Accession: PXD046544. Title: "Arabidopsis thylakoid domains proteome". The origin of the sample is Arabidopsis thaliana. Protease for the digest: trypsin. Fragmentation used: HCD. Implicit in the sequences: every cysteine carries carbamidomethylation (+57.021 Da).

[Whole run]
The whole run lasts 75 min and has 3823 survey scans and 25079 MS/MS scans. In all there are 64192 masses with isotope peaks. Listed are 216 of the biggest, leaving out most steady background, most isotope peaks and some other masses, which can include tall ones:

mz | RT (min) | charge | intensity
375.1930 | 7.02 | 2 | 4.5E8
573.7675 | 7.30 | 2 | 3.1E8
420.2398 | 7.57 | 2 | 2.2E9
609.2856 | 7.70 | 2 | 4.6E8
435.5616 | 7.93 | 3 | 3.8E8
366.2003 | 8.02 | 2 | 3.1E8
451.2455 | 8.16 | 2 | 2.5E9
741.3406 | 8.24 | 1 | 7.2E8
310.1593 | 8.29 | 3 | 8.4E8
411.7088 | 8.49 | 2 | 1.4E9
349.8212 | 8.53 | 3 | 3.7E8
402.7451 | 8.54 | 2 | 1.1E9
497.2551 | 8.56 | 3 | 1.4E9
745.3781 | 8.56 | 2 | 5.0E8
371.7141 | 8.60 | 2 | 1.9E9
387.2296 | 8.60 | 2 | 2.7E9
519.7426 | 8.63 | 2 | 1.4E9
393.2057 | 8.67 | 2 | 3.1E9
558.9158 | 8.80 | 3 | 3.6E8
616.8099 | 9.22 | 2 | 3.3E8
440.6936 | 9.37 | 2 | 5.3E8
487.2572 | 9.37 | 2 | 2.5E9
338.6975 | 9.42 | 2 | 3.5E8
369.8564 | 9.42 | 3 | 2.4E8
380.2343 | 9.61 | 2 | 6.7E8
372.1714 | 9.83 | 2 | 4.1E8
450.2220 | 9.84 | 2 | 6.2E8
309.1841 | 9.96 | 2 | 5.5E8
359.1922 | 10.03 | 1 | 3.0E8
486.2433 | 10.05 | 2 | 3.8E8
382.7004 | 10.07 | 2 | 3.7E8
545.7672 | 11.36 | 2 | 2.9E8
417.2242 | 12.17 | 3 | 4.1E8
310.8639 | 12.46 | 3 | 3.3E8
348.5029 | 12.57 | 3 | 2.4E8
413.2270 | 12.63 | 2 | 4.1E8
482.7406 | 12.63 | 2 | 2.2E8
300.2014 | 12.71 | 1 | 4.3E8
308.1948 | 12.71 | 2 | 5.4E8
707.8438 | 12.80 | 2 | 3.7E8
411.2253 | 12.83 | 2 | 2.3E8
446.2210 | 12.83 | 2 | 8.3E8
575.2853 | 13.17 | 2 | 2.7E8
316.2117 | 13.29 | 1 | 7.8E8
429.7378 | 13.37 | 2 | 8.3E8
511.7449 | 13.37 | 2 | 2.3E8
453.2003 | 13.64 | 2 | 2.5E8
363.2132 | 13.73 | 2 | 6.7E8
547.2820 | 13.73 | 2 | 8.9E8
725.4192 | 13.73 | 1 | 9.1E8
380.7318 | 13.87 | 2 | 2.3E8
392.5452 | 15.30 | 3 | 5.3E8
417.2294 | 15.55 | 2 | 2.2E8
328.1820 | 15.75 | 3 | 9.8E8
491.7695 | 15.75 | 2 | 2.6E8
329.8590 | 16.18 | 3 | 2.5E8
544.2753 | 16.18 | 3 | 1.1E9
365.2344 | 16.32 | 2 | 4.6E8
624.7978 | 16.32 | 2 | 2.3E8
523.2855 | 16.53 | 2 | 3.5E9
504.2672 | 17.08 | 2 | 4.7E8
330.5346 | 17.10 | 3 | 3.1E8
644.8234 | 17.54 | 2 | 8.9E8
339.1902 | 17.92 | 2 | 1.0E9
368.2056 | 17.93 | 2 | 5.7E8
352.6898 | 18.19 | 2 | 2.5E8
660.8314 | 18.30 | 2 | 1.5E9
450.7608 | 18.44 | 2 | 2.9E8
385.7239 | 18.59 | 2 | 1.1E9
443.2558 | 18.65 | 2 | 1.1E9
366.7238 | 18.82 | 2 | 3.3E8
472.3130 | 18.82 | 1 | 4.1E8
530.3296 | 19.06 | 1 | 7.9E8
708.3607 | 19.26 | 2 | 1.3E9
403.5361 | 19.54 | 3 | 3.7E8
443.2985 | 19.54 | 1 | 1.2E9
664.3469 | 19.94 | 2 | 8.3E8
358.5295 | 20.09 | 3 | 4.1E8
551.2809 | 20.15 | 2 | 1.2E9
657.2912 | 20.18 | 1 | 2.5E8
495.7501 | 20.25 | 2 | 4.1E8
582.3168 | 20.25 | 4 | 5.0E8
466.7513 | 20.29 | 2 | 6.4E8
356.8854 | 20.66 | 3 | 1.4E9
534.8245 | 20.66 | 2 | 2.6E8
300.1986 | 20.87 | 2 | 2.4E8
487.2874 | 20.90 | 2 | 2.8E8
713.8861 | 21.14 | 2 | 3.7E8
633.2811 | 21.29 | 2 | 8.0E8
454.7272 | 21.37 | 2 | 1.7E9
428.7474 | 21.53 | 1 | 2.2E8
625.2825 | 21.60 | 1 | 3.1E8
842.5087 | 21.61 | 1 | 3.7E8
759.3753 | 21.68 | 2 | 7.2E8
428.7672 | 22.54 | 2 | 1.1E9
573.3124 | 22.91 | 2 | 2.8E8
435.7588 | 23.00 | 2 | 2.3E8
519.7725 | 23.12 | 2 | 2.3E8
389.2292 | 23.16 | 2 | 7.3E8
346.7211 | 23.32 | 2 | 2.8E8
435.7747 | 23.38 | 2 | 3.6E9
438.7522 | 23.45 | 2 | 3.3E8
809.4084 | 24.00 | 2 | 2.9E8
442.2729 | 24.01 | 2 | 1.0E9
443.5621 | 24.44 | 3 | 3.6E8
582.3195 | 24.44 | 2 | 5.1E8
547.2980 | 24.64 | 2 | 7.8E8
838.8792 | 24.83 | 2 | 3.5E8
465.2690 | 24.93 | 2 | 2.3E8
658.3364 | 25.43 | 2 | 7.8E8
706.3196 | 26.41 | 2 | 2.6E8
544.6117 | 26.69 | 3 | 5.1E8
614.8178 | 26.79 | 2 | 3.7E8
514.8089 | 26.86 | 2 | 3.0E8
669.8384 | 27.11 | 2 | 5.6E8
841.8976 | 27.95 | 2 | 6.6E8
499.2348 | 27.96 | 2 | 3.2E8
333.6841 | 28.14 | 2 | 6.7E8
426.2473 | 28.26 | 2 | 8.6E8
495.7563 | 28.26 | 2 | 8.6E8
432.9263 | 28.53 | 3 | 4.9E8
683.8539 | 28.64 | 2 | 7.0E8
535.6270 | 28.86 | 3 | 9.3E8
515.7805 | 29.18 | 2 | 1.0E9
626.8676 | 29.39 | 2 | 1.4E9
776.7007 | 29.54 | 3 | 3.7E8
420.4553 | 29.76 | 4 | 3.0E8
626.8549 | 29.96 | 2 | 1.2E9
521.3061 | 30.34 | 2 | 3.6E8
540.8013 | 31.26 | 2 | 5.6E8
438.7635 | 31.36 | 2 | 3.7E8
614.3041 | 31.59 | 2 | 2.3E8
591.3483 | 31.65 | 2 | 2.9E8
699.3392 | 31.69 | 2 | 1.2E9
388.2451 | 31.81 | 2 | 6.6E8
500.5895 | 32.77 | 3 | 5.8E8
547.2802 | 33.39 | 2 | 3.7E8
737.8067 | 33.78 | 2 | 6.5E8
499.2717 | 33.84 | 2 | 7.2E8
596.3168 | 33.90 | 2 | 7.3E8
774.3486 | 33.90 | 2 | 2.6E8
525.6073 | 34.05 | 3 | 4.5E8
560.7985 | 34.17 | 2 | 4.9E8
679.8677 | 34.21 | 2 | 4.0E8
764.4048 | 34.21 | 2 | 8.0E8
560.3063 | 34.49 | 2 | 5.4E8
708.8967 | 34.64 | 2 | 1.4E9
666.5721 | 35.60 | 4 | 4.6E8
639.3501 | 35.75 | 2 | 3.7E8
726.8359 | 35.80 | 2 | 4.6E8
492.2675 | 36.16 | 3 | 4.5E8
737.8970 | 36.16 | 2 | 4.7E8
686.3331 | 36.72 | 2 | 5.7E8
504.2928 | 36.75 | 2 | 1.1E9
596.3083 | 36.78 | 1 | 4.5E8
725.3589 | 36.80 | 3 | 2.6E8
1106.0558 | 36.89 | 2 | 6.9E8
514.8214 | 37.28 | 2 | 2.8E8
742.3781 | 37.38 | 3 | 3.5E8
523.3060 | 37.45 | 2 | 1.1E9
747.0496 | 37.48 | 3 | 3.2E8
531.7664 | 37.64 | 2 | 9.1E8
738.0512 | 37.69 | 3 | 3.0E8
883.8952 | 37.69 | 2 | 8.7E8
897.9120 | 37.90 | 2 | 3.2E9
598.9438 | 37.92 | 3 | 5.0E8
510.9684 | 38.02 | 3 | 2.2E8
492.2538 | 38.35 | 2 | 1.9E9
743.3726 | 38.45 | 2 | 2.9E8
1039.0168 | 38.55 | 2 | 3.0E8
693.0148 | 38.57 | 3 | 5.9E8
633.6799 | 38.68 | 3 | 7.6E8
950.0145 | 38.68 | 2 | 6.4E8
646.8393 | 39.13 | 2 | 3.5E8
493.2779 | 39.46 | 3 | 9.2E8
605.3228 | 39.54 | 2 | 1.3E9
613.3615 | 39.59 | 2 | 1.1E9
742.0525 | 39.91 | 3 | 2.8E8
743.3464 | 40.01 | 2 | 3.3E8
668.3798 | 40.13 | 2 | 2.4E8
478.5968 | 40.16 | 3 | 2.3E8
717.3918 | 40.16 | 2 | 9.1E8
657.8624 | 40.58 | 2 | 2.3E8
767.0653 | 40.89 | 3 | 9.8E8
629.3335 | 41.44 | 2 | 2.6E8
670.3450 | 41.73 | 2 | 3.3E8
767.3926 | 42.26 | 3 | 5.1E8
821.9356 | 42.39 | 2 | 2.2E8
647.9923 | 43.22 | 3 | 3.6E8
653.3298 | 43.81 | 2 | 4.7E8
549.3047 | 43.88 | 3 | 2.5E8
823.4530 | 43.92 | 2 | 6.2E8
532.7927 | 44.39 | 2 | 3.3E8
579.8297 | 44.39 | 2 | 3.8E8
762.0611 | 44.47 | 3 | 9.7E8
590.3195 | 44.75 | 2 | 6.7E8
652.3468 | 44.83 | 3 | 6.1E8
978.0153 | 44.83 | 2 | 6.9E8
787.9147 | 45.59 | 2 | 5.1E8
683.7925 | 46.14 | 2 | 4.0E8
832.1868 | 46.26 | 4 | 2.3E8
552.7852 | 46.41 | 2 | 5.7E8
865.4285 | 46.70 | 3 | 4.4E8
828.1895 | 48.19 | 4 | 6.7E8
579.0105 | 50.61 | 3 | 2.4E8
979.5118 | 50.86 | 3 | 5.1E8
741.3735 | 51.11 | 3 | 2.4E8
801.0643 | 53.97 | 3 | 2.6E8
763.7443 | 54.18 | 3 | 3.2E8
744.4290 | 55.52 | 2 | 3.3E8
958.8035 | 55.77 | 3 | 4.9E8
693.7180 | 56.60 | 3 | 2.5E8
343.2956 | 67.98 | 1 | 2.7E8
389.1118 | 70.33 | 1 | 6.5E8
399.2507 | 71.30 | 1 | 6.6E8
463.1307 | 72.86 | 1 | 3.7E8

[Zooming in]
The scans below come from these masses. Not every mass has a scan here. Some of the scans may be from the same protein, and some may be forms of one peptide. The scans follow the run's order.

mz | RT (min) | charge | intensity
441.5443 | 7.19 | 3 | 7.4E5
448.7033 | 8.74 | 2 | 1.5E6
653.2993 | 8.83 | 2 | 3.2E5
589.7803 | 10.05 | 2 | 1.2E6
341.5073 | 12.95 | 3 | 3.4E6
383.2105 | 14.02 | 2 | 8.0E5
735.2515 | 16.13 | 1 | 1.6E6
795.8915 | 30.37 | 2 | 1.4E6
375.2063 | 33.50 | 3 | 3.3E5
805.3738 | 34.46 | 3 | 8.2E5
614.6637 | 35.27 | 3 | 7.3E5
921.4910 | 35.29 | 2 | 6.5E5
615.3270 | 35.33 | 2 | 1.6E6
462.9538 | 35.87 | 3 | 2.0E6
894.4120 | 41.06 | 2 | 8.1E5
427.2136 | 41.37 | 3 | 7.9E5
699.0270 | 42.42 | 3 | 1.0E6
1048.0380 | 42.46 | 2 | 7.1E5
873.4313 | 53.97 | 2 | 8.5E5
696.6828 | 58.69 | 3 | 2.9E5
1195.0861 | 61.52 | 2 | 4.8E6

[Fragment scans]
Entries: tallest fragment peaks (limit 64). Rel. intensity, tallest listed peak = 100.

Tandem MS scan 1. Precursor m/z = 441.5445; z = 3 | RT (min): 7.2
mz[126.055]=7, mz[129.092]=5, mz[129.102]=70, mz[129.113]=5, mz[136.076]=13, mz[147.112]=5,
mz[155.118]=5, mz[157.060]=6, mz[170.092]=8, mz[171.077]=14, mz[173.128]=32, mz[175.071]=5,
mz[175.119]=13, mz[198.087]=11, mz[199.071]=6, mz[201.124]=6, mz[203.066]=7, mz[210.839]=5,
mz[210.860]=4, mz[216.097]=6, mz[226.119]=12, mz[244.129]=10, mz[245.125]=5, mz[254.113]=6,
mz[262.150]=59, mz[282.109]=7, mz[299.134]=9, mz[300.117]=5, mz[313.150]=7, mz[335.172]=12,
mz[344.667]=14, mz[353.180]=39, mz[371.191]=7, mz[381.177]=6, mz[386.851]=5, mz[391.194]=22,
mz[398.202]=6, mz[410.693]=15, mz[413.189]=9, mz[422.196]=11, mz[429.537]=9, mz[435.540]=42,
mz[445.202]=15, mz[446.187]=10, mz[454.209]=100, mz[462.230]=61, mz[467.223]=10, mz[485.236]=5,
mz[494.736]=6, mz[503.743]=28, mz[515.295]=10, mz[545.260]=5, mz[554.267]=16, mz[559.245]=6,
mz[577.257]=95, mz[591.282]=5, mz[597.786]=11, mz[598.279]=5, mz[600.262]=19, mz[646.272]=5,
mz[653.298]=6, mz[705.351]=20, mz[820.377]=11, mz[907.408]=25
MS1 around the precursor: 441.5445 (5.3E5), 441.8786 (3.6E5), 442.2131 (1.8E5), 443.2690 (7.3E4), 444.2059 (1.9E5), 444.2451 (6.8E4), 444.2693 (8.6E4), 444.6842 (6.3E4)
Explained peaks: y1 = 175.119; y2 = 262.150; y3 = 391.194; y4 = 462.230; y5 = 577.257; y6 = 705.351; y6^2 = 353.180; y7 = 820.377; y7^2 = 410.693; y8 = 907.408; y8^2 = 454.209; y9^2 = 503.743; y10^2 = 554.267; y11^2 = 597.786; b2 = 216.097; y2-NH3 = 245.125; y4-NH3 = 445.202; y5-H2O = 559.245; y6-NH3^2 = 344.667; y9-H2O^2 = 494.736; y10-H2O^2 = 545.260; b2-H2O = 198.087; b2-NH3 = 199.071; b3-H2O = 299.134; b3-NH3 = 300.117; b4-H2O = 398.202; b5-H2O = 485.236; b6-H2O = 600.262; b8-H2O^2 = 422.196; precursor-H2O^3 = 435.540; internal TV-CO = 173.128; internal SD-CO = 175.071; internal TV = 201.124; internal SD = 203.066; internal DK = 244.129; internal SDKD = 446.187; immonium R = 129.113
Call: QSTVSDKDAESR - 0.99
Source protein: Lipoxygenase 3, chloroplastic (LOX3, Q9LNR3)

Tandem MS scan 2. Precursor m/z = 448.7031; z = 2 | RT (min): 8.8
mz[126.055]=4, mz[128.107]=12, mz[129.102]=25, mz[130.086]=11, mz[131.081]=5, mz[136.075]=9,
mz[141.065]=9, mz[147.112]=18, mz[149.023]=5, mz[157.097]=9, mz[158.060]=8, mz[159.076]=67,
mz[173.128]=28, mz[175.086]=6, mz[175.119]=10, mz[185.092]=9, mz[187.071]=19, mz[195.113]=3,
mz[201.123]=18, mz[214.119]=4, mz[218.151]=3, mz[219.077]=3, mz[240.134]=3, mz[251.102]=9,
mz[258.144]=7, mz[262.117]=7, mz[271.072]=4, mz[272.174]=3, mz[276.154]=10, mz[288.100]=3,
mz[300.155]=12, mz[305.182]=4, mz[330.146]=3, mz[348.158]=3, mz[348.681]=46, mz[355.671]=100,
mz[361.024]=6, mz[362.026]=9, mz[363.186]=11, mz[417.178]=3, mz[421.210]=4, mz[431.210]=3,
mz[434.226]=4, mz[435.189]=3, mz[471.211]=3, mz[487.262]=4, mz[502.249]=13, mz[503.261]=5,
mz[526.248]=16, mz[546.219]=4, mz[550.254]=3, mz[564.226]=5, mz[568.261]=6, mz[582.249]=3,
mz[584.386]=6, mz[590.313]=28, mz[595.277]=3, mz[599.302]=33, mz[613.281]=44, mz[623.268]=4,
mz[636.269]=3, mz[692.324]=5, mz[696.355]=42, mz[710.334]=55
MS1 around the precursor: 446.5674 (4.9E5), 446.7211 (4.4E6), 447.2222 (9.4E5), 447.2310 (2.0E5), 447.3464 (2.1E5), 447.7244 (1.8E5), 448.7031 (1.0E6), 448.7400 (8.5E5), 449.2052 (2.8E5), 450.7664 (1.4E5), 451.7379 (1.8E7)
Explained peaks: y1 = 147.112; y2 = 276.154; y3 = 363.186; y4 = 526.248; y5 = 613.281; y6 = 710.334; y6^2 = 355.671; b2 = 187.071; y1-H2O = 129.102; y1-NH3 = 130.086; y2-H2O = 258.144; y6-H2O = 692.324; a2 = 159.076; internal PS-CO = 157.097; internal PS = 185.092; internal SY = 251.102; internal PSYS = 435.189; internal PSYSE = 564.226; immonium Y = 136.075
Call: DAPSYSEK - 0.99
Source protein: Tocopherol cyclase, chloroplastic (VTE1, Q94FY7)

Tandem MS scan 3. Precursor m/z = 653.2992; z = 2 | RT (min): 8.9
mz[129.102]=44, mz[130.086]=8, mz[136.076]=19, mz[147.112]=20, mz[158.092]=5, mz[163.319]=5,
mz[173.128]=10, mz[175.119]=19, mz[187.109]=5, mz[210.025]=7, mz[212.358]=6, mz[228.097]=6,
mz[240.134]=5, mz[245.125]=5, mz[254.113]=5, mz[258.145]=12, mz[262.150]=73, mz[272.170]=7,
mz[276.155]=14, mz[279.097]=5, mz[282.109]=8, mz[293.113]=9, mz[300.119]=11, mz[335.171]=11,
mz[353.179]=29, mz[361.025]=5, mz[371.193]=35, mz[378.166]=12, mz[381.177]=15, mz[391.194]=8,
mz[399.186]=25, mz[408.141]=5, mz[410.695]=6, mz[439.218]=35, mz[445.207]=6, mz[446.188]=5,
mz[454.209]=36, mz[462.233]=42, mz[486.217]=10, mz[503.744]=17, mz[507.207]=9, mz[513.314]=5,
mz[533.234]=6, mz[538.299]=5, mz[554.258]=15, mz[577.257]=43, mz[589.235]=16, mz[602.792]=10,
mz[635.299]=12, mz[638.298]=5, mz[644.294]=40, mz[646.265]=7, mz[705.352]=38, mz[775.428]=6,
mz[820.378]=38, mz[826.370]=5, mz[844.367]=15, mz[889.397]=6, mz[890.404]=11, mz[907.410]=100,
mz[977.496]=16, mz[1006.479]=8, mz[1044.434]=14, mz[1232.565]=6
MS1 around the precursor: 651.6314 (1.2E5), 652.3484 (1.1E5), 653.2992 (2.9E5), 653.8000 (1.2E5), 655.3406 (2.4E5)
Against scan 1, this peptide measures about 17.03 Da lighter. Recurring here: scan 1's y5, y6, y6^2, y7, y7^2, y8, y8^2 and y9^2.
Explained peaks: y1 = 175.119; y2 = 262.150; y3 = 391.194; y4 = 462.233; y5 = 577.257; y6 = 705.352; y6^2 = 353.179; y7 = 820.378; y7^2 = 410.695; y8 = 907.410; y8^2 = 454.209; y9 = 1006.479; y9^2 = 503.744; b3 = 300.119; b4 = 399.186; b5 = 486.217; b8 = 844.367; y1-NH3 = 158.092; y2-NH3 = 245.125; y4-NH3 = 445.207; y8-H2O = 889.397; b3-H2O = 282.109; b4-H2O = 381.177; a4 = 371.193; precursor-H2O^2 = 644.294; internal VS = 187.109; internal SDKD = 446.188
Call: (pyro)-QSTVSDKDAESR - 0.99
Source protein: Lipoxygenase 3, chloroplastic (LOX3, Q9LNR3)

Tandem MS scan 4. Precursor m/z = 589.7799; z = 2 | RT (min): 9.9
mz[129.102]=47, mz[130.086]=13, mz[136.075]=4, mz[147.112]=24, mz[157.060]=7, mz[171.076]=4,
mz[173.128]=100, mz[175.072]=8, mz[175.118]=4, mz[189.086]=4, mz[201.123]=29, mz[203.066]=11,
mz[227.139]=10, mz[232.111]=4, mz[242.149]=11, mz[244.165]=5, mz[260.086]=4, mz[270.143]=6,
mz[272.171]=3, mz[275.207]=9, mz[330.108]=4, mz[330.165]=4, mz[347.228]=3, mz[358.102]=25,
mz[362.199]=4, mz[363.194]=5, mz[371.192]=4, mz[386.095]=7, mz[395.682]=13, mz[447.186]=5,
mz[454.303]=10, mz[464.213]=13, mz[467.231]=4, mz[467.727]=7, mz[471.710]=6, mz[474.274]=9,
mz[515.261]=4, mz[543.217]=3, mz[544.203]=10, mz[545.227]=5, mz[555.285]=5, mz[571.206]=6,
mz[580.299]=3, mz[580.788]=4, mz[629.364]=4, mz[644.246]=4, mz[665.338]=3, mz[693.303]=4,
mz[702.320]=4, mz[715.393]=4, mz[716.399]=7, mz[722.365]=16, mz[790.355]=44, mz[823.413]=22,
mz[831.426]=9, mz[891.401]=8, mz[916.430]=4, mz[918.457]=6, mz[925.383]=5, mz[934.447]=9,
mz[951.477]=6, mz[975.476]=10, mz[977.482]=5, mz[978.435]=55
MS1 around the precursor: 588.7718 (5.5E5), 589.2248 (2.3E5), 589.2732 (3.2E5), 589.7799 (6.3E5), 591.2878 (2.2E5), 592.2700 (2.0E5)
Explained peaks: y1 = 147.112; y6 = 693.303; y7 = 790.355; y7^2 = 395.682; y8 = 891.401; y9 = 978.435; b2 = 201.123; y1-H2O = 129.102; y1-NH3 = 130.086; b3-H2O = 270.143; b4-H2O = 371.192; a2 = 173.128; internal ST-H2O = 171.076; internal ST = 189.086; internal PNSETD = 644.246
Call: SISTPNSETDK - 0.99
Source protein: Tocopherol cyclase, chloroplastic (VTE1, Q94FY7)

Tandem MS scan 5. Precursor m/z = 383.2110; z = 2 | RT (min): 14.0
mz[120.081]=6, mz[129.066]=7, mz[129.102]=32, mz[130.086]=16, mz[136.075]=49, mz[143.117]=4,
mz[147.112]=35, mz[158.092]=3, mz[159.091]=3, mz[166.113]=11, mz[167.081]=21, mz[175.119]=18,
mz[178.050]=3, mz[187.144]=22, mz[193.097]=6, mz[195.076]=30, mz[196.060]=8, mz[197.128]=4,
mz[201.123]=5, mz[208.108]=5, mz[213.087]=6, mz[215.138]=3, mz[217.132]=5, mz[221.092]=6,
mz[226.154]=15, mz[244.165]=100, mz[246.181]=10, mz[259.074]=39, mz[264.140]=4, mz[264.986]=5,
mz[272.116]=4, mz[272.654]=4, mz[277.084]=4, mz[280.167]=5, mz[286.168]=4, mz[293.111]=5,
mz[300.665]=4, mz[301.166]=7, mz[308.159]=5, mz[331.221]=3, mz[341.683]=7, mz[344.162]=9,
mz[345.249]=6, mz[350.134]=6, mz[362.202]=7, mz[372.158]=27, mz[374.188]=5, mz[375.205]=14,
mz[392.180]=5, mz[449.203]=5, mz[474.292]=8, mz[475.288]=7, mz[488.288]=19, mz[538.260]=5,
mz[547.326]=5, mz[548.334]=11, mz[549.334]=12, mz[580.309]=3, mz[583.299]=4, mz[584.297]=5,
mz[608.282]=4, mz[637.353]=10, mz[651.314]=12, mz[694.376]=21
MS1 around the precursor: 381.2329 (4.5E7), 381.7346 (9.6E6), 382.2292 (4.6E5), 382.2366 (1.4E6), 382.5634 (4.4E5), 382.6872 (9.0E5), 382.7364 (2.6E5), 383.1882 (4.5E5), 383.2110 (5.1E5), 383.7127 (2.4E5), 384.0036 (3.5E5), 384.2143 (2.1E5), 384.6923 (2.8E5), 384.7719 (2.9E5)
Explained peaks: y1 = 147.112; y2 = 246.181; y3 = 345.249; y4 = 474.292; y5 = 637.353; y6 = 694.376; b2 = 129.066; y1-H2O = 129.102; y1-NH3 = 130.086; internal GYE = 350.134; internal YEV = 392.180; internal GYEV = 449.203; immonium Y = 136.075
Call: AGYEVVK - 0.99
Source protein: GCN5-related N-acetyltransferase 5, chloroplastic (GNAT5, Q9LR91)

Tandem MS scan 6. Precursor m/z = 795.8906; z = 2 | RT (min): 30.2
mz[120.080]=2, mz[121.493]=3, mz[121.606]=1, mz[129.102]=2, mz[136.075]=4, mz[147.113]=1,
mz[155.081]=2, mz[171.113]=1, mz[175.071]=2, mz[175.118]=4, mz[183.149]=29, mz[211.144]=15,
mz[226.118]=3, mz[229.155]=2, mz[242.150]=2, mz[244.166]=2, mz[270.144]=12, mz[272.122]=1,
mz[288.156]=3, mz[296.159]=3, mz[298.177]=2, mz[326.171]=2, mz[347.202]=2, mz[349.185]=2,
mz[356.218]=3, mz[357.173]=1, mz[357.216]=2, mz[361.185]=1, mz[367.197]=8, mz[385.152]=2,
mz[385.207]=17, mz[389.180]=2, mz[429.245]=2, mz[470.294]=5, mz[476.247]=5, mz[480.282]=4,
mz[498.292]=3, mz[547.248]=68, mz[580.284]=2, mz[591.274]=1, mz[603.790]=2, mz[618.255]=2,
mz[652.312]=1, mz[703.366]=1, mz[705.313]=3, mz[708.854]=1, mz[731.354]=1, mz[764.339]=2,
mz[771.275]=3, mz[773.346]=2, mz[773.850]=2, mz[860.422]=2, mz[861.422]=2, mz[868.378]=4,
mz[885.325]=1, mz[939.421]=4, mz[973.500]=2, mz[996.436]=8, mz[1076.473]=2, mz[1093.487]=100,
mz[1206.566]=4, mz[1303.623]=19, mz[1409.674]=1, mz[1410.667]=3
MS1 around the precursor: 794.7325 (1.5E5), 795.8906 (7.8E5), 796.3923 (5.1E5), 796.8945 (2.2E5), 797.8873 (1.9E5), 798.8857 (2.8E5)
Explained peaks: y1 = 175.118; y3 = 347.202; y4 = 476.247; y5 = 591.274; y6 = 705.313; y7 = 868.378; y8 = 939.421; y9 = 996.436; y10 = 1093.487; y10^2 = 547.248; y11 = 1206.566; y11^2 = 603.790; y12 = 1303.623; y12^2 = 652.312; y13^2 = 708.854; b2 = 175.071; b3 = 288.156; b4 = 385.207; b5 = 498.292; y10-NH3 = 1076.473; b3-H2O = 270.144; b4-H2O = 367.197; b5-H2O = 480.282; a5 = 470.294; internal PG = 155.081; internal LP-CO = 183.149; internal LP = 211.144; internal PGA = 226.118; internal SLP = 298.177; internal PGAY = 389.180; immonium Y = 136.075
Call: SSLPIPGAYNDETAR - 0.99
Source protein: hypothetical protein (AT9943_LOCUS18924, A0A7G2FCZ8)

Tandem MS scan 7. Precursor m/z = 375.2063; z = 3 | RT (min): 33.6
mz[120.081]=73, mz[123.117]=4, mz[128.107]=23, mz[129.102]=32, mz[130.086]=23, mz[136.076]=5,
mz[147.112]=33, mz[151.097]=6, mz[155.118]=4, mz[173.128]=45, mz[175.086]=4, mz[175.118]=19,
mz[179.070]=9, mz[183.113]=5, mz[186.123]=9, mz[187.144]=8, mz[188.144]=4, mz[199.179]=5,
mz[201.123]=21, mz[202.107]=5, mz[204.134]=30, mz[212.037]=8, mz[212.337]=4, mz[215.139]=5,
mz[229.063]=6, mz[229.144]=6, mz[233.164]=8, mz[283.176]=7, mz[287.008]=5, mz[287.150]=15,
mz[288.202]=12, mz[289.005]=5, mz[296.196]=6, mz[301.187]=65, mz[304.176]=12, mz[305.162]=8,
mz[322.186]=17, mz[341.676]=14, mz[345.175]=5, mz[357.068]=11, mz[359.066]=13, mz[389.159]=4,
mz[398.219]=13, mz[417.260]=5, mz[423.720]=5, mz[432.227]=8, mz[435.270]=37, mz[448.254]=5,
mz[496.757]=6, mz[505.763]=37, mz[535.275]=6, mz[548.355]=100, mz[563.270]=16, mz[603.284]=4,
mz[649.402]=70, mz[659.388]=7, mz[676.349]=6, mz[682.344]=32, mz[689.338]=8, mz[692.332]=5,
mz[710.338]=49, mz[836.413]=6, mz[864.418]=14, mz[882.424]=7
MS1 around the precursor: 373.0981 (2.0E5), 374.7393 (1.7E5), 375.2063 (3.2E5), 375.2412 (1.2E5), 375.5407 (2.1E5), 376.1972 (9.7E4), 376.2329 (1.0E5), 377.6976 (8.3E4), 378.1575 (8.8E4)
Explained peaks: y1 = 147.112; y2 = 204.134; y3 = 301.187; y3^2 = 151.097; y4 = 448.254; y7^2 = 432.227; y8^2 = 505.763; b3 = 417.260; b5 = 676.349; y1-H2O = 129.102; y1-NH3 = 130.086; y2-H2O = 186.123; y3-H2O = 283.176; y7-NH3^2 = 423.720; a2 = 233.164; internal FRW(ox)G = 563.270; immonium F = 120.081
Call: IFRW(ox)GFPGK - 0.75
Source protein: Photosystem I assembly protein Ycf4 (ycf4, P56788), if the peptide is right

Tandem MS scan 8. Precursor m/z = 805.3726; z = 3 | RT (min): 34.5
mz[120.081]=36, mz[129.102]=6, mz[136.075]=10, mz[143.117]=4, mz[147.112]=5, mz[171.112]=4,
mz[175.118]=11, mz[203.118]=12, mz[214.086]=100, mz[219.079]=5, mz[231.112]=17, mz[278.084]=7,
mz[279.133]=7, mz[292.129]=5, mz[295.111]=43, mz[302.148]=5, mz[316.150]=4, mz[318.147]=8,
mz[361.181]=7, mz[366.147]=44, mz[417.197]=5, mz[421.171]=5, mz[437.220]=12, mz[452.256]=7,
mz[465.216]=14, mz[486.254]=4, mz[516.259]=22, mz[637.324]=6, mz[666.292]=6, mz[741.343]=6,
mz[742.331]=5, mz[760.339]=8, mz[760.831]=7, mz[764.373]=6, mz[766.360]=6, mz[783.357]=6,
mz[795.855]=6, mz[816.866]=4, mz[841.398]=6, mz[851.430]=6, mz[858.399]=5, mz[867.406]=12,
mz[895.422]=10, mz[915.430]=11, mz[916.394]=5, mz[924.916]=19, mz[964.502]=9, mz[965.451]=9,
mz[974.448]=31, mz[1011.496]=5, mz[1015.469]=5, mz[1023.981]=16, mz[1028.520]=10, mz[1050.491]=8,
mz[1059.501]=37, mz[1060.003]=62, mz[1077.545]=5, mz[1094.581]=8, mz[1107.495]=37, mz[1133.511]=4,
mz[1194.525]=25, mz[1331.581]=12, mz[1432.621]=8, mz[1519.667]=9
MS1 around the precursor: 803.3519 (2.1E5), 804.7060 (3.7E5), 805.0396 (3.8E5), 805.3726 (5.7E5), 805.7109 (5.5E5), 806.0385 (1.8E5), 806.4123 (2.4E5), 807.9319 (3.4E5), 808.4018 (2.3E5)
Explained peaks: y1 = 175.118; y3 = 361.181; y5 = 637.324; y6 = 766.360; y7 = 895.422; y9 = 1107.495; y10 = 1194.525; y11 = 1331.581; y11^2 = 666.292; y12 = 1432.621; y13 = 1519.667; y13^2 = 760.339; y14^2 = 816.866; y15^2 = 867.406; y16^2 = 924.916; y17^2 = 974.448; y18^2 = 1023.981; y19^2 = 1059.501; b2 = 295.111; b3 = 366.147; b4 = 465.216; y15-H2O^2 = 858.399; y16-NH3^2 = 916.394; y17-H2O^2 = 965.451; y18-NH3^2 = 1015.469; y19-H2O^2 = 1050.491; b2-CH4SO = 231.112; b3-CH4SO = 302.148; a4 = 437.220; internal AV-CO = 143.117; internal AV = 171.112; internal M(ox)A = 219.079; internal VDT = 316.150; internal M(ox)AV = 318.147; internal DTLS = 417.197; immonium F = 120.081; immonium Y = 136.075; y19^2 isotope = 1060.003
Call: FM(ox)AVVDTLSTHSPDEEYIGER via the M+2 peak - 0.99
Source protein: Lipoxygenase 3, chloroplastic (LOX3, Q9LNR3) (or a close relative)

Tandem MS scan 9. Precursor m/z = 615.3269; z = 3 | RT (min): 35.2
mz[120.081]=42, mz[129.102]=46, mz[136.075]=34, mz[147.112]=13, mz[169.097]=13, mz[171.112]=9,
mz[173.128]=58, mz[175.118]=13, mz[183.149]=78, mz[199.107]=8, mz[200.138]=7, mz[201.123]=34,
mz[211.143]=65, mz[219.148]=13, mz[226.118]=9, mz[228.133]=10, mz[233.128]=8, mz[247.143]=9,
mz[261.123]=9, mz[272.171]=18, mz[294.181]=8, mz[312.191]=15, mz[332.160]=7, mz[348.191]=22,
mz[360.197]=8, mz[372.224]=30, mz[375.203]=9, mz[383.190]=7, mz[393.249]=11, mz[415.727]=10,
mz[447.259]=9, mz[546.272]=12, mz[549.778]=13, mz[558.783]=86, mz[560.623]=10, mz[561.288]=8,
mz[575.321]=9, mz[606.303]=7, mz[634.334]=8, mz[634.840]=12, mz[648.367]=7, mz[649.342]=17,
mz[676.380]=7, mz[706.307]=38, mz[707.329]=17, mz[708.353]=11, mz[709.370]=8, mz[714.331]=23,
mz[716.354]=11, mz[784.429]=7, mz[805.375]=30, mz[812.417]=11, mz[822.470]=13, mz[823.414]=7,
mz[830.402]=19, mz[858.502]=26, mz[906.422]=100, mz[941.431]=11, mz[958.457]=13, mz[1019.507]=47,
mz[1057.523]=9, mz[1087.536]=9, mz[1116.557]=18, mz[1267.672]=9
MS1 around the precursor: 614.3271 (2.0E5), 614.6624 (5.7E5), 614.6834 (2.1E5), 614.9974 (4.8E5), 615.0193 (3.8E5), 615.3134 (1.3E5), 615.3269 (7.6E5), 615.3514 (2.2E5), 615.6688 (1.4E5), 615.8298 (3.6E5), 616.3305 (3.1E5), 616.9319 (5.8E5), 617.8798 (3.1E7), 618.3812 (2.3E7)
Explained peaks: y1 = 147.112; y3 = 372.224; y6 = 716.354; y7 = 830.402; y8 = 958.457; y9 = 1057.523; y11 = 1267.672; y11^2 = 634.334; b2 = 201.123; b3 = 348.191; b4 = 447.259; y1-H2O = 129.102; y8-NH3 = 941.431; a2 = 173.128; immonium F = 120.081; y11^2 isotope = 634.840
Call: SLFVQ(deam)PLVQNTNEPQK via the M+1 peak - 0.55 or SLFVQPLVQNTNEPQK via the M+2 peak - 0.30
A deamidated peptide is hard to tell from a heavier isotope of the unmodified one.
Source protein: Protein COFACTOR ASSEMBLY OF COMPLEX C SUBUNIT B CCB2, chloroplastic (CCB2, Q9FJ81)

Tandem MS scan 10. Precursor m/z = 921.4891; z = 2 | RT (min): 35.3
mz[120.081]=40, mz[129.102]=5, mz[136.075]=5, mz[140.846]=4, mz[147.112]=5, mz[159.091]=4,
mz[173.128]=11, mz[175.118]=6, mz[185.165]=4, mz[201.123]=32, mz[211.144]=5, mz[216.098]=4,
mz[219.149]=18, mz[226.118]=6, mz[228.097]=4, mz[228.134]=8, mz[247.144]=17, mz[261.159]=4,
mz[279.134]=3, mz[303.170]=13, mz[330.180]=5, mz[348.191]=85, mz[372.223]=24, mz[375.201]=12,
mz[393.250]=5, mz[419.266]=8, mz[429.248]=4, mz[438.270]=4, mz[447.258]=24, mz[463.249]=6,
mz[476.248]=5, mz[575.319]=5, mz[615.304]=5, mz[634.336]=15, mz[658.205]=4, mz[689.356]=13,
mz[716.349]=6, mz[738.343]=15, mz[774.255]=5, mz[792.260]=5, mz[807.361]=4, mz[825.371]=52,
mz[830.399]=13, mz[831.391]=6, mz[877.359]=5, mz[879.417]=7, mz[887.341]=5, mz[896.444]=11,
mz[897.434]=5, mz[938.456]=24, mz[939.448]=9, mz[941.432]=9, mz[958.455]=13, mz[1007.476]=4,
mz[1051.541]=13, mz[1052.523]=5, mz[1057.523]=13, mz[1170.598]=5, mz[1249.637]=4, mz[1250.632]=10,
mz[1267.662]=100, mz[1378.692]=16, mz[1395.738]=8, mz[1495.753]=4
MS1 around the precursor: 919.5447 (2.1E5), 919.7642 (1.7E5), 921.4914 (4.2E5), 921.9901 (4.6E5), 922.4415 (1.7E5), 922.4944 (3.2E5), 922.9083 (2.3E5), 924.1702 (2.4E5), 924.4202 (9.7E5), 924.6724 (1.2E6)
Explained peaks: y1 = 147.112; y3 = 372.223; y5 = 615.304; y6 = 716.349; y7 = 830.399; y8 = 958.455; y9 = 1057.523; y10 = 1170.598; y11 = 1267.662; y11^2 = 634.336; b2 = 201.123; b3 = 348.191; b4 = 447.258; b5 = 575.319; y1-H2O = 129.102; y8-NH3 = 941.432; y11-NH3 = 1250.632; y12-NH3 = 1378.692; y12-H2O^2 = 689.356; b3-H2O = 330.180; b4-H2O = 429.248; a2 = 173.128; a4 = 419.266; internal PL = 211.144; internal NT = 216.098; internal FV-CO = 219.149; internal QP = 226.118; internal VQ = 228.134; internal FV = 247.144; internal LF = 261.159; internal FVQ = 375.201; internal VQPL = 438.270; immonium F = 120.081
Call: SLFVQPLVQNTNEPQK - 0.99
Source protein: Protein COFACTOR ASSEMBLY OF COMPLEX C SUBUNIT B CCB2, chloroplastic (CCB2, Q9FJ81)

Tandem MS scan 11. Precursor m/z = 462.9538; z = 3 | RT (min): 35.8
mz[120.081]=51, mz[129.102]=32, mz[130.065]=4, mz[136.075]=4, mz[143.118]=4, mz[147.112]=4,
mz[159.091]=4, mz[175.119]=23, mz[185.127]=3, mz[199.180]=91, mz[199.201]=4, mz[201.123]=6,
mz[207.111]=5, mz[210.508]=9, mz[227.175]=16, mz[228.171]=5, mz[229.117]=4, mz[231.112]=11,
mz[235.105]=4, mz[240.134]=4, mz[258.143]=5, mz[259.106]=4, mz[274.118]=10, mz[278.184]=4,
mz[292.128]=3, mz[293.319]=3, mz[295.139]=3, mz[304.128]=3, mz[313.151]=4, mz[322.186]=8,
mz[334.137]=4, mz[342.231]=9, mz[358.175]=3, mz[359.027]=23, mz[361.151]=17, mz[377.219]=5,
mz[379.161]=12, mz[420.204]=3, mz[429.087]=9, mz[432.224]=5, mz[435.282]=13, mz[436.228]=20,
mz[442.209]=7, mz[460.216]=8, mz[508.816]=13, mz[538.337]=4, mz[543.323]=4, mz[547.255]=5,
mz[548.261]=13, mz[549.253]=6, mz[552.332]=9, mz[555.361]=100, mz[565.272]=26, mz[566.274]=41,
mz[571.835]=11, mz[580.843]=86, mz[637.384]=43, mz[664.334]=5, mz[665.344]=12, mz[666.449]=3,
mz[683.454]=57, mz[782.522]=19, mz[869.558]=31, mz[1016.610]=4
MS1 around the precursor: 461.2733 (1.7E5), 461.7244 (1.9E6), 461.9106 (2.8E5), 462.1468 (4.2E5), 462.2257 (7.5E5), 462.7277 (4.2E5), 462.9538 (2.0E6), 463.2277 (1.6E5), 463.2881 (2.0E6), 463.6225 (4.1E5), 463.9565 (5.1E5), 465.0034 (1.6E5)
Explained peaks: y1 = 175.119; y5 = 555.361; y5^2 = 278.184; y6 = 683.454; y6^2 = 342.231; y7 = 782.522; y8 = 869.558; y8^2 = 435.282; y9^2 = 508.816; y10^2 = 552.332; y11^2 = 580.843; y12^2 = 637.384; b2 = 227.175; y5-NH3 = 538.337; y10-H2O^2 = 543.323; y11-H2O^2 = 571.835; a2 = 199.180; internal LA = 185.127; internal SF-CO = 207.111; internal VK = 228.171; internal SF = 235.105; internal LGS-H2O = 240.134; internal LGS = 258.143; internal GSF-H2O = 274.118; internal GSF = 292.128; internal GSFS = 379.161; immonium F = 120.081
Call: LLGSFSVKPVLAR - 0.99
Source protein: hypothetical protein (AT9943_LOCUS18924, A0A7G2FCZ8)

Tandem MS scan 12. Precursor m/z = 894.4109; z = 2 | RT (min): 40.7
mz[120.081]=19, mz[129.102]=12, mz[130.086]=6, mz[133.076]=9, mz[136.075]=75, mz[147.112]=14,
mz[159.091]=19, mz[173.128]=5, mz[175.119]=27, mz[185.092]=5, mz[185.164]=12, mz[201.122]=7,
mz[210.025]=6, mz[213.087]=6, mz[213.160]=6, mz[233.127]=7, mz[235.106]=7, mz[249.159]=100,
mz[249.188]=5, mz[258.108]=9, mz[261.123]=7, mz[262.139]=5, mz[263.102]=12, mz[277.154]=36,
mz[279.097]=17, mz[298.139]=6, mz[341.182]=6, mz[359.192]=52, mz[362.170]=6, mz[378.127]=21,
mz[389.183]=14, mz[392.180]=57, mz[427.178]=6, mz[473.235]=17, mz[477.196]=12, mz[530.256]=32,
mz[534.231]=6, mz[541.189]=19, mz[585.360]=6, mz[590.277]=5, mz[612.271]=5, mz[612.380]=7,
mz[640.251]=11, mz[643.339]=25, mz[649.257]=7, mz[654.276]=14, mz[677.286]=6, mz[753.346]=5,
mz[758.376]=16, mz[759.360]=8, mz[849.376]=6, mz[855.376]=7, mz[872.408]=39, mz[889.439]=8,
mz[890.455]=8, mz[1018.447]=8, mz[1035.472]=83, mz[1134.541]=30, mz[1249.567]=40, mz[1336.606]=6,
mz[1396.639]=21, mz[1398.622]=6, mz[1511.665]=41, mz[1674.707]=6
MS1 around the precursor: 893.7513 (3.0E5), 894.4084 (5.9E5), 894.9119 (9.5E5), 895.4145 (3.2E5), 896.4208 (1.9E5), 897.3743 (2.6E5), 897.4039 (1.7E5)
Explained peaks: y1 = 147.112; y2 = 262.139; y3 = 359.192; y4 = 473.235; y5 = 530.256; y6 = 643.339; y8 = 872.408; y9 = 1035.472; y10 = 1134.541; y11 = 1249.567; y12 = 1396.639; y13 = 1511.665; b2 = 277.154; b3 = 392.180; b5 = 654.276; b6 = 753.346; y1-H2O = 129.102; y1-NH3 = 130.086; y3-H2O = 341.182; y8-NH3 = 855.376; y9-NH3 = 1018.447; a2 = 249.159; internal PD-CO = 185.092; internal PD = 213.087; internal DF-CO = 235.106; internal DF = 263.102; internal YD = 279.097; internal FDV = 362.170; internal DFD = 378.127; internal DFDV = 477.196; internal YDFD = 541.189; immonium F = 120.081; immonium Y = 136.075
Call: IYDFDVYNDLGNPDK - 0.99
Source protein: Lipoxygenase 3, chloroplastic (LOX3, Q9LNR3)

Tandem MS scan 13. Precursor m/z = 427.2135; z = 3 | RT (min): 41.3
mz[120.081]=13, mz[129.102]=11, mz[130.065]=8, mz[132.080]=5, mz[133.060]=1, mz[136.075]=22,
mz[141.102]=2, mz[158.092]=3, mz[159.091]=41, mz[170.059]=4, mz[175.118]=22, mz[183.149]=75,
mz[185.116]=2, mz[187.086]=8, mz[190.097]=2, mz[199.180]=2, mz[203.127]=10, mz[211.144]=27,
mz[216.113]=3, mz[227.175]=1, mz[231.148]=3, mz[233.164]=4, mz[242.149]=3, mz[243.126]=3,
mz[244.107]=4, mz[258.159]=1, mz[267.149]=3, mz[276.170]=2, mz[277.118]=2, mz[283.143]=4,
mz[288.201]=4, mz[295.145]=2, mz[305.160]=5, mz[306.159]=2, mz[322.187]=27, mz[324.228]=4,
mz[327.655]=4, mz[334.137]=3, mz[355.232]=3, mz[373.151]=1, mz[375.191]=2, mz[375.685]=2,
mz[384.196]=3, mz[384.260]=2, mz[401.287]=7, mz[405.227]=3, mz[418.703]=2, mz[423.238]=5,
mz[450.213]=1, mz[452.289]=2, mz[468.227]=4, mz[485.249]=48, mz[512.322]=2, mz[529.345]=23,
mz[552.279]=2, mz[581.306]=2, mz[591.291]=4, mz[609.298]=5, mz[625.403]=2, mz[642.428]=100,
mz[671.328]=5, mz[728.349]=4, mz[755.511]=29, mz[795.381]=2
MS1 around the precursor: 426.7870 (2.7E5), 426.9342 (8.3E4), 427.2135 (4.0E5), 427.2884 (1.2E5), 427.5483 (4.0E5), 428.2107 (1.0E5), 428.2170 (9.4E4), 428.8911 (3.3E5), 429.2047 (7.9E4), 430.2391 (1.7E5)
Explained peaks: y1 = 175.118; y2 = 322.187; y3 = 485.249; y3^2 = 243.126; y4 = 671.328; y5 = 728.349; b2 = 276.170; b3 = 423.238; b4 = 552.279; b5 = 609.298; b6 = 795.381; y1-NH3 = 158.092; y3-NH3 = 468.227; y4-NH3^2 = 327.655; b2-H2O = 258.159; b3-H2O = 405.227; b5-H2O = 591.291; a5 = 581.306; internal FEG = 334.137; internal EGW = 373.151; immonium F = 120.081; immonium Y = 136.075; immonium W = 159.091
Call: KFFEGWYFR - 0.99
Source protein: Tocopherol cyclase, chloroplastic (VTE1, Q94FY7)

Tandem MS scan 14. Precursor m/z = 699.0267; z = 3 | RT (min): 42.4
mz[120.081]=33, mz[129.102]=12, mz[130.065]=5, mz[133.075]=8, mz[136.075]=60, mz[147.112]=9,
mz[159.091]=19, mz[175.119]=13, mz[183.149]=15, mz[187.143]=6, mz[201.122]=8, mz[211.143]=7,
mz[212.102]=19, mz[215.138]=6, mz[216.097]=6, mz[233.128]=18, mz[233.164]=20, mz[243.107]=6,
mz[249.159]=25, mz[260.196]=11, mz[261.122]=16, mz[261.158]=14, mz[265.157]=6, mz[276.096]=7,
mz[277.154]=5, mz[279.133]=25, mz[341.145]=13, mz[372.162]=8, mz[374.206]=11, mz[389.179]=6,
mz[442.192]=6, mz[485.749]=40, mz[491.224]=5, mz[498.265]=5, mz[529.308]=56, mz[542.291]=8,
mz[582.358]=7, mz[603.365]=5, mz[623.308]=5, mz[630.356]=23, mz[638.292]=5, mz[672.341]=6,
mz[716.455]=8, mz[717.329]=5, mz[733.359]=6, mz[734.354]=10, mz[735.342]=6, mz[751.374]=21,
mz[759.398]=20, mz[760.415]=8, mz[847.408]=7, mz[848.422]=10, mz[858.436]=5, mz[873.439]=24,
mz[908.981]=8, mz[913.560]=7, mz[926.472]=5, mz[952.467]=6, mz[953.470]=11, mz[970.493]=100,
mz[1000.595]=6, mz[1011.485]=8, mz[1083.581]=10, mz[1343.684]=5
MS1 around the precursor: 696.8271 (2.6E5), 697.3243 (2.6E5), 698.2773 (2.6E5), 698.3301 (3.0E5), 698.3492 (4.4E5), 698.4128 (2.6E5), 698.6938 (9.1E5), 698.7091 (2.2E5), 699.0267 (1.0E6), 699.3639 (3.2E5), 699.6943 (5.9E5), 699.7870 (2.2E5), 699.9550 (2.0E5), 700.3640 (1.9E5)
Explained peaks: y1 = 175.119; y5 = 529.308; y5^2 = 265.157; y6 = 630.356; y7 = 759.398; y8 = 873.439; y9 = 970.493; y9^2 = 485.749; y10 = 1083.581; y10^2 = 542.291; y12 = 1343.684; y12^2 = 672.341; b2 = 261.158; b5 = 623.308; b6 = 751.374; b7 = 848.422; b8 = 1011.485; y9-NH3 = 953.470; b6-H2O = 733.359; b6-NH3 = 734.354; a2 = 233.164; internal LP-CO = 183.149; internal LP = 211.143; internal PN = 212.102; internal TN = 216.097; internal PY-CO = 233.128; internal NQ = 243.107; internal YL-CO = 249.159; internal PY = 261.122; internal YL = 277.154; internal PNE = 341.145; internal PYL = 374.206; internal QPY = 389.179; internal PNET = 442.192; internal FTNQ = 491.224; immonium F = 120.081; immonium Y = 136.075
Call: IFFTNQPYLPNETPSGLR via the M+1 peak - 0.99
Source protein: Lipoxygenase 3, chloroplastic (LOX3, Q9LNR3)

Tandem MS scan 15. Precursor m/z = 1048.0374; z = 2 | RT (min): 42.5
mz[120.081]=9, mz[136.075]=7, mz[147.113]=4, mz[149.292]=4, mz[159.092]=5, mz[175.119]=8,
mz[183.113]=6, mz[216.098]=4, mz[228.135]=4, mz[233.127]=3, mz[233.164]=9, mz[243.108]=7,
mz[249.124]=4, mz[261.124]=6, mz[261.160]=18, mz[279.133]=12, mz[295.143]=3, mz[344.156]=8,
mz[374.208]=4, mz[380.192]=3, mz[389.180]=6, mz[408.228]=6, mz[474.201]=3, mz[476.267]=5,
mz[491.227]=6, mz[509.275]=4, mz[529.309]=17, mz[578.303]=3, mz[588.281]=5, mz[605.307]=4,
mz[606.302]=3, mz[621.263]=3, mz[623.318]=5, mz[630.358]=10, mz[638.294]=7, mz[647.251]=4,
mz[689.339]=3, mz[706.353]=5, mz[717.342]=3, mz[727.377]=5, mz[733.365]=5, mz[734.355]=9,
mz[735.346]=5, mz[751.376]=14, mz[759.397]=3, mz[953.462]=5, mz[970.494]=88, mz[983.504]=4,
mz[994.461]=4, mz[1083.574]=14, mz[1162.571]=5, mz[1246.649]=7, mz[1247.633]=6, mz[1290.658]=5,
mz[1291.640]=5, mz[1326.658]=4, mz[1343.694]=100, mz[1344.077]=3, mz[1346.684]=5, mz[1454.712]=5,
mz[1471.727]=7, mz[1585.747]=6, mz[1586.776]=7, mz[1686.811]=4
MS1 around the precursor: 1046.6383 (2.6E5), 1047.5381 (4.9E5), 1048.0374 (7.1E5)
Explained peaks: y1 = 175.119; y5 = 529.309; y6 = 630.358; y7 = 759.397; y9 = 970.494; y10 = 1083.574; y11 = 1246.649; y12 = 1343.694; b2 = 261.160; b3 = 408.228; b4 = 509.275; b5 = 623.318; b6 = 751.376; y9-NH3 = 953.462; y12-NH3 = 1326.658; y13-H2O^2 = 727.377; b5-H2O = 605.307; b6-H2O = 733.365; b6-NH3 = 734.355; b8-NH3 = 994.461; a2 = 233.164; internal TN = 216.098; internal PY-CO = 233.127; internal NQ = 243.108; internal FT = 249.124; internal PY = 261.124; internal FF = 295.143; internal TNQ = 344.156; internal PYL = 374.208; internal QPY = 389.180; internal FTNQ = 491.227; immonium F = 120.081; immonium Y = 136.075
Call: IFFTNQPYLPNETPSGLR via the M+1 peak - 0.99
Source protein: Lipoxygenase 3, chloroplastic (LOX3, Q9LNR3)

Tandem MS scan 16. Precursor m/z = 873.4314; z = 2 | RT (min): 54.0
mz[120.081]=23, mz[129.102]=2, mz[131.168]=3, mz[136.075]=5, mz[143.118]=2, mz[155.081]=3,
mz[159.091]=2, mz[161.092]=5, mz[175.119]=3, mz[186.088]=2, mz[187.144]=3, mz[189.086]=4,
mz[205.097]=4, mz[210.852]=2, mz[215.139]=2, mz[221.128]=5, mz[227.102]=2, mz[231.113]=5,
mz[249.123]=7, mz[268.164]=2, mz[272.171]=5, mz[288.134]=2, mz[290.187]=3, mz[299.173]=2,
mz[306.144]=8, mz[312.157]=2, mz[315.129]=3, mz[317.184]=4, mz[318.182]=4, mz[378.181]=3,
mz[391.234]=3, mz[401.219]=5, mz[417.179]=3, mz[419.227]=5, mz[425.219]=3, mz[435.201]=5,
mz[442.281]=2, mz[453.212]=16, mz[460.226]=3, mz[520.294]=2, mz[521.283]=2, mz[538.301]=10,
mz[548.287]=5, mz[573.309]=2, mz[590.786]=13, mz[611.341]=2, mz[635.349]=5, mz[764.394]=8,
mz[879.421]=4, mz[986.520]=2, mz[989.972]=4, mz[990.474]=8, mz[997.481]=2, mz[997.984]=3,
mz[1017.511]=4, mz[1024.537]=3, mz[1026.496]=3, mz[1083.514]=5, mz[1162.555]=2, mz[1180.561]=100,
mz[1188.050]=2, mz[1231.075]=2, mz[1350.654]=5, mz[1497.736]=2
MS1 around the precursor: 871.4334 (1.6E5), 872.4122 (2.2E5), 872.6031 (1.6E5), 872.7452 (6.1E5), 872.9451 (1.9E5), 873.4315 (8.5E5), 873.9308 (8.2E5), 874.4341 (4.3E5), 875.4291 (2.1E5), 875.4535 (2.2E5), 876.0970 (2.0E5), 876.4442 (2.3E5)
Explained peaks: y1 = 175.119; y2 = 272.171; y5 = 635.349; y6 = 764.394; y7 = 879.421; y8 = 1026.496; y9 = 1083.514; y10 = 1180.561; y10^2 = 590.786; y12 = 1350.654; y13 = 1497.736; b2 = 249.123; b4 = 453.212; y10-H2O = 1162.555; b2-H2O = 231.113; b3-H2O = 378.181; b4-H2O = 435.201; b5-H2O = 548.287; a2 = 221.128; a4 = 425.219; internal PG = 155.081; internal FG = 205.097; internal GIP = 268.164; internal TFG-H2O = 288.134; internal TFG = 306.144; internal FGI = 318.182; internal PGFD = 417.179; internal TFGI = 419.227; immonium F = 120.081; immonium Y = 136.075
Call: FTFGIPGFDESYLPR - 0.99
Source protein: Protein COFACTOR ASSEMBLY OF COMPLEX C SUBUNIT B CCB2, chloroplastic (CCB2, Q9FJ81)

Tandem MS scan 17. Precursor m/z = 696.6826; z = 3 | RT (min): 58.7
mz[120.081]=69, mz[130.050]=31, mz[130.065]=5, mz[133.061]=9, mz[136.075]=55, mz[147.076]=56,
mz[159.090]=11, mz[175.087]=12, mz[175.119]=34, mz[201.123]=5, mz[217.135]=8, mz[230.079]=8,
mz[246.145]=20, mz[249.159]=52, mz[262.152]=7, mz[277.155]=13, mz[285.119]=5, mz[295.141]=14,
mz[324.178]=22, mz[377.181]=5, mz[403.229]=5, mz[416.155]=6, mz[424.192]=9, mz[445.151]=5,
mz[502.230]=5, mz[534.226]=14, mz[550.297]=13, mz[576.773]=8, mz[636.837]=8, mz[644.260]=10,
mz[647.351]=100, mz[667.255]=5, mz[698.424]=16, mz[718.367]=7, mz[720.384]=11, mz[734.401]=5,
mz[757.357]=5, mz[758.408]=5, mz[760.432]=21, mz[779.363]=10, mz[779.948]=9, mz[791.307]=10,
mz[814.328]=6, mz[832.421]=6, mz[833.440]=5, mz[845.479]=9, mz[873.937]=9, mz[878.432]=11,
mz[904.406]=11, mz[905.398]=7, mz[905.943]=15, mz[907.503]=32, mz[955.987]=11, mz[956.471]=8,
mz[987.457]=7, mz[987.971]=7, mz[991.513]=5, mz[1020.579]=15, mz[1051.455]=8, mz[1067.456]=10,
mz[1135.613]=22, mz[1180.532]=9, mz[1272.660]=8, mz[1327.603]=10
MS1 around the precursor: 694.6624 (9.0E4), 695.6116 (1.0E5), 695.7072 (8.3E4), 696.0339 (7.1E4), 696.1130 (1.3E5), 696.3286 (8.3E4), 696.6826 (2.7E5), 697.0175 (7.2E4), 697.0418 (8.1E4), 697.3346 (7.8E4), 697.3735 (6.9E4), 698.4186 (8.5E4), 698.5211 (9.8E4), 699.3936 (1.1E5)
Explained peaks: y1 = 175.119; y3 = 403.229; y4 = 550.297; y5 = 647.351; y5^2 = 324.178; y6 = 760.432; y7 = 907.503; y8 = 1020.579; y9 = 1135.613; y10 = 1272.660; y10^2 = 636.837; y11^2 = 718.367; y13^2 = 832.421; y14^2 = 905.943; b2 = 277.155; b3 = 424.192; b8 = 1067.456; b8^2 = 534.226; b9 = 1180.532; b10 = 1327.603; a2 = 249.159; internal DYH = 416.155; immonium F = 120.081; immonium Y = 136.075
Call: LYM(ox)LDYHDIFLPFLDR via the M+1 peak - 0.99
Source protein: Lipoxygenase 3, chloroplastic (LOX3, Q9LNR3)

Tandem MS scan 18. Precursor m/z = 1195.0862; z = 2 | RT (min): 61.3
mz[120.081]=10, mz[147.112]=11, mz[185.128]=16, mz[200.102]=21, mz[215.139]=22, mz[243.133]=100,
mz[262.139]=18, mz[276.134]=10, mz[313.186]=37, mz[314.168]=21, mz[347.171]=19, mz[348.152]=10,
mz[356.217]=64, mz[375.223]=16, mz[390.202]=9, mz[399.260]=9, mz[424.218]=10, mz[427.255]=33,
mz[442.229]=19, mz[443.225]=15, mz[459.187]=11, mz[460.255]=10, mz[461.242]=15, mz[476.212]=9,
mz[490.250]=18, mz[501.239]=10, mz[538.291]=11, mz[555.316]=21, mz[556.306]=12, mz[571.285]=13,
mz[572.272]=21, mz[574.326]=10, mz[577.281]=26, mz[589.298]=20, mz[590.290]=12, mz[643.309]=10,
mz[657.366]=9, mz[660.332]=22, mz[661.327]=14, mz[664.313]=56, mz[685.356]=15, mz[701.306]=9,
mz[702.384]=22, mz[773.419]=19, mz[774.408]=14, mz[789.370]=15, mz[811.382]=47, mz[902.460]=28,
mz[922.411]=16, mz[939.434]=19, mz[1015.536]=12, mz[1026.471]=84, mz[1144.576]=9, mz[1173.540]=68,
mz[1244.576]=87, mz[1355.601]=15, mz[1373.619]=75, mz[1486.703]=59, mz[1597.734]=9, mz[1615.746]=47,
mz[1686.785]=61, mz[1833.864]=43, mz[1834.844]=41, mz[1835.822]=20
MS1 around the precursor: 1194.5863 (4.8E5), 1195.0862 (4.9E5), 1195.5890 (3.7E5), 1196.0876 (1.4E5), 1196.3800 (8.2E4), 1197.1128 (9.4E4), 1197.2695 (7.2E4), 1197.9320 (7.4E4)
Explained peaks: nothing assigned
Call: no peptide assigned
Some peaks fit a peptide that may have been co-isolated: LELAQFAELEAFSQFSSDLDK (2+, m/z 1194.59): y1 = 147.112; b2 = 243.133; y2 = 262.139; b3 = 356.217; y3 = 375.223; b4 = 427.255; y4 = 490.250; b5 = 555.316; y5 = 577.281; y6 = 664.313; b6 = 702.384; b7 = 773.419; y7 = 811.382; b8 = 902.460; y9 = 1026.471; y10 = 1173.540; y11 = 1244.576; y12 = 1373.619; y13 = 1486.703; y14 = 1615.746; y15 = 1686.785; y16 = 1833.864

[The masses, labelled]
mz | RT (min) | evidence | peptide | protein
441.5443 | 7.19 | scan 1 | QSTVSDKDAESR | LOX3
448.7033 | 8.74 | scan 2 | DAPSYSEK | VTE1
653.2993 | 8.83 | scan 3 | (pyro)-QSTVSDKDAESR | LOX3
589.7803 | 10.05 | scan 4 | SISTPNSETDK | VTE1
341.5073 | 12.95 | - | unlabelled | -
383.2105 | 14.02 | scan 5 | AGYEVVK | GNAT5
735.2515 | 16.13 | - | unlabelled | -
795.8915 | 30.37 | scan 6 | SSLPIPGAYNDETAR | hypothetical protein (A0A7G2FCZ8)
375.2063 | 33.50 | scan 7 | IFRW(ox)GFPGK (uncertain) | ycf4, if the peptide is right
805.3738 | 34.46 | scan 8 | FM(ox)AVVDTLSTHSPDEEYIGER via the M+2 peak | LOX3 (or a close relative)
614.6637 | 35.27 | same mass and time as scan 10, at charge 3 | SLFVQPLVQNTNEPQK | CCB2
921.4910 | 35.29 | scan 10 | SLFVQPLVQNTNEPQK | CCB2
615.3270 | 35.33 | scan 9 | SLFVQ(deam)PLVQNTNEPQK via the M+1 peak (uncertain) | CCB2
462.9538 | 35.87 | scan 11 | LLGSFSVKPVLAR | hypothetical protein (A0A7G2FCZ8)
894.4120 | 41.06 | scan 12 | IYDFDVYNDLGNPDK | LOX3
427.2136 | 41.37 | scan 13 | KFFEGWYFR | VTE1
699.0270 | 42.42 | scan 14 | IFFTNQPYLPNETPSGLR via the M+1 peak | LOX3
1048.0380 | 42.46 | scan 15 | IFFTNQPYLPNETPSGLR via the M+1 peak | LOX3
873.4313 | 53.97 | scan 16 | FTFGIPGFDESYLPR | CCB2
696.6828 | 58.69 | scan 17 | LYM(ox)LDYHDIFLPFLDR via the M+1 peak | LOX3
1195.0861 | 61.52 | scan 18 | unlabelled | -

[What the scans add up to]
- Scans 1, 3, 8, 12, 14, 15 and 17: 5 peptides of Lipoxygenase 3, chloroplastic (LOX3, Q9LNR3). These scans cover residues 219-236, 260-274, 299-310, 485-500 and 827-847 of its 919 residues. 1 of the peptides could also come from a close relative.
- Scans 2, 4 and 13: 3 peptides of Tocopherol cyclase, chloroplastic (VTE1, Q94FY7). These scans cover residues 49-59, 90-98 and 285-292 of its 488 residues.
- Scans 6 and 11: 2 peptides of hypothetical protein (AT9943_LOCUS18924, A0A7G2FCZ8). These scans cover residues 186-198 and 235-249 of its 410 residues.
- Scans 9, 10 and 16: 2 peptides of Protein COFACTOR ASSEMBLY OF COMPLEX C SUBUNIT B CCB2, chloroplastic (CCB2, Q9FJ81). These scans cover residues 51-65 and 228-243 of its 275 residues.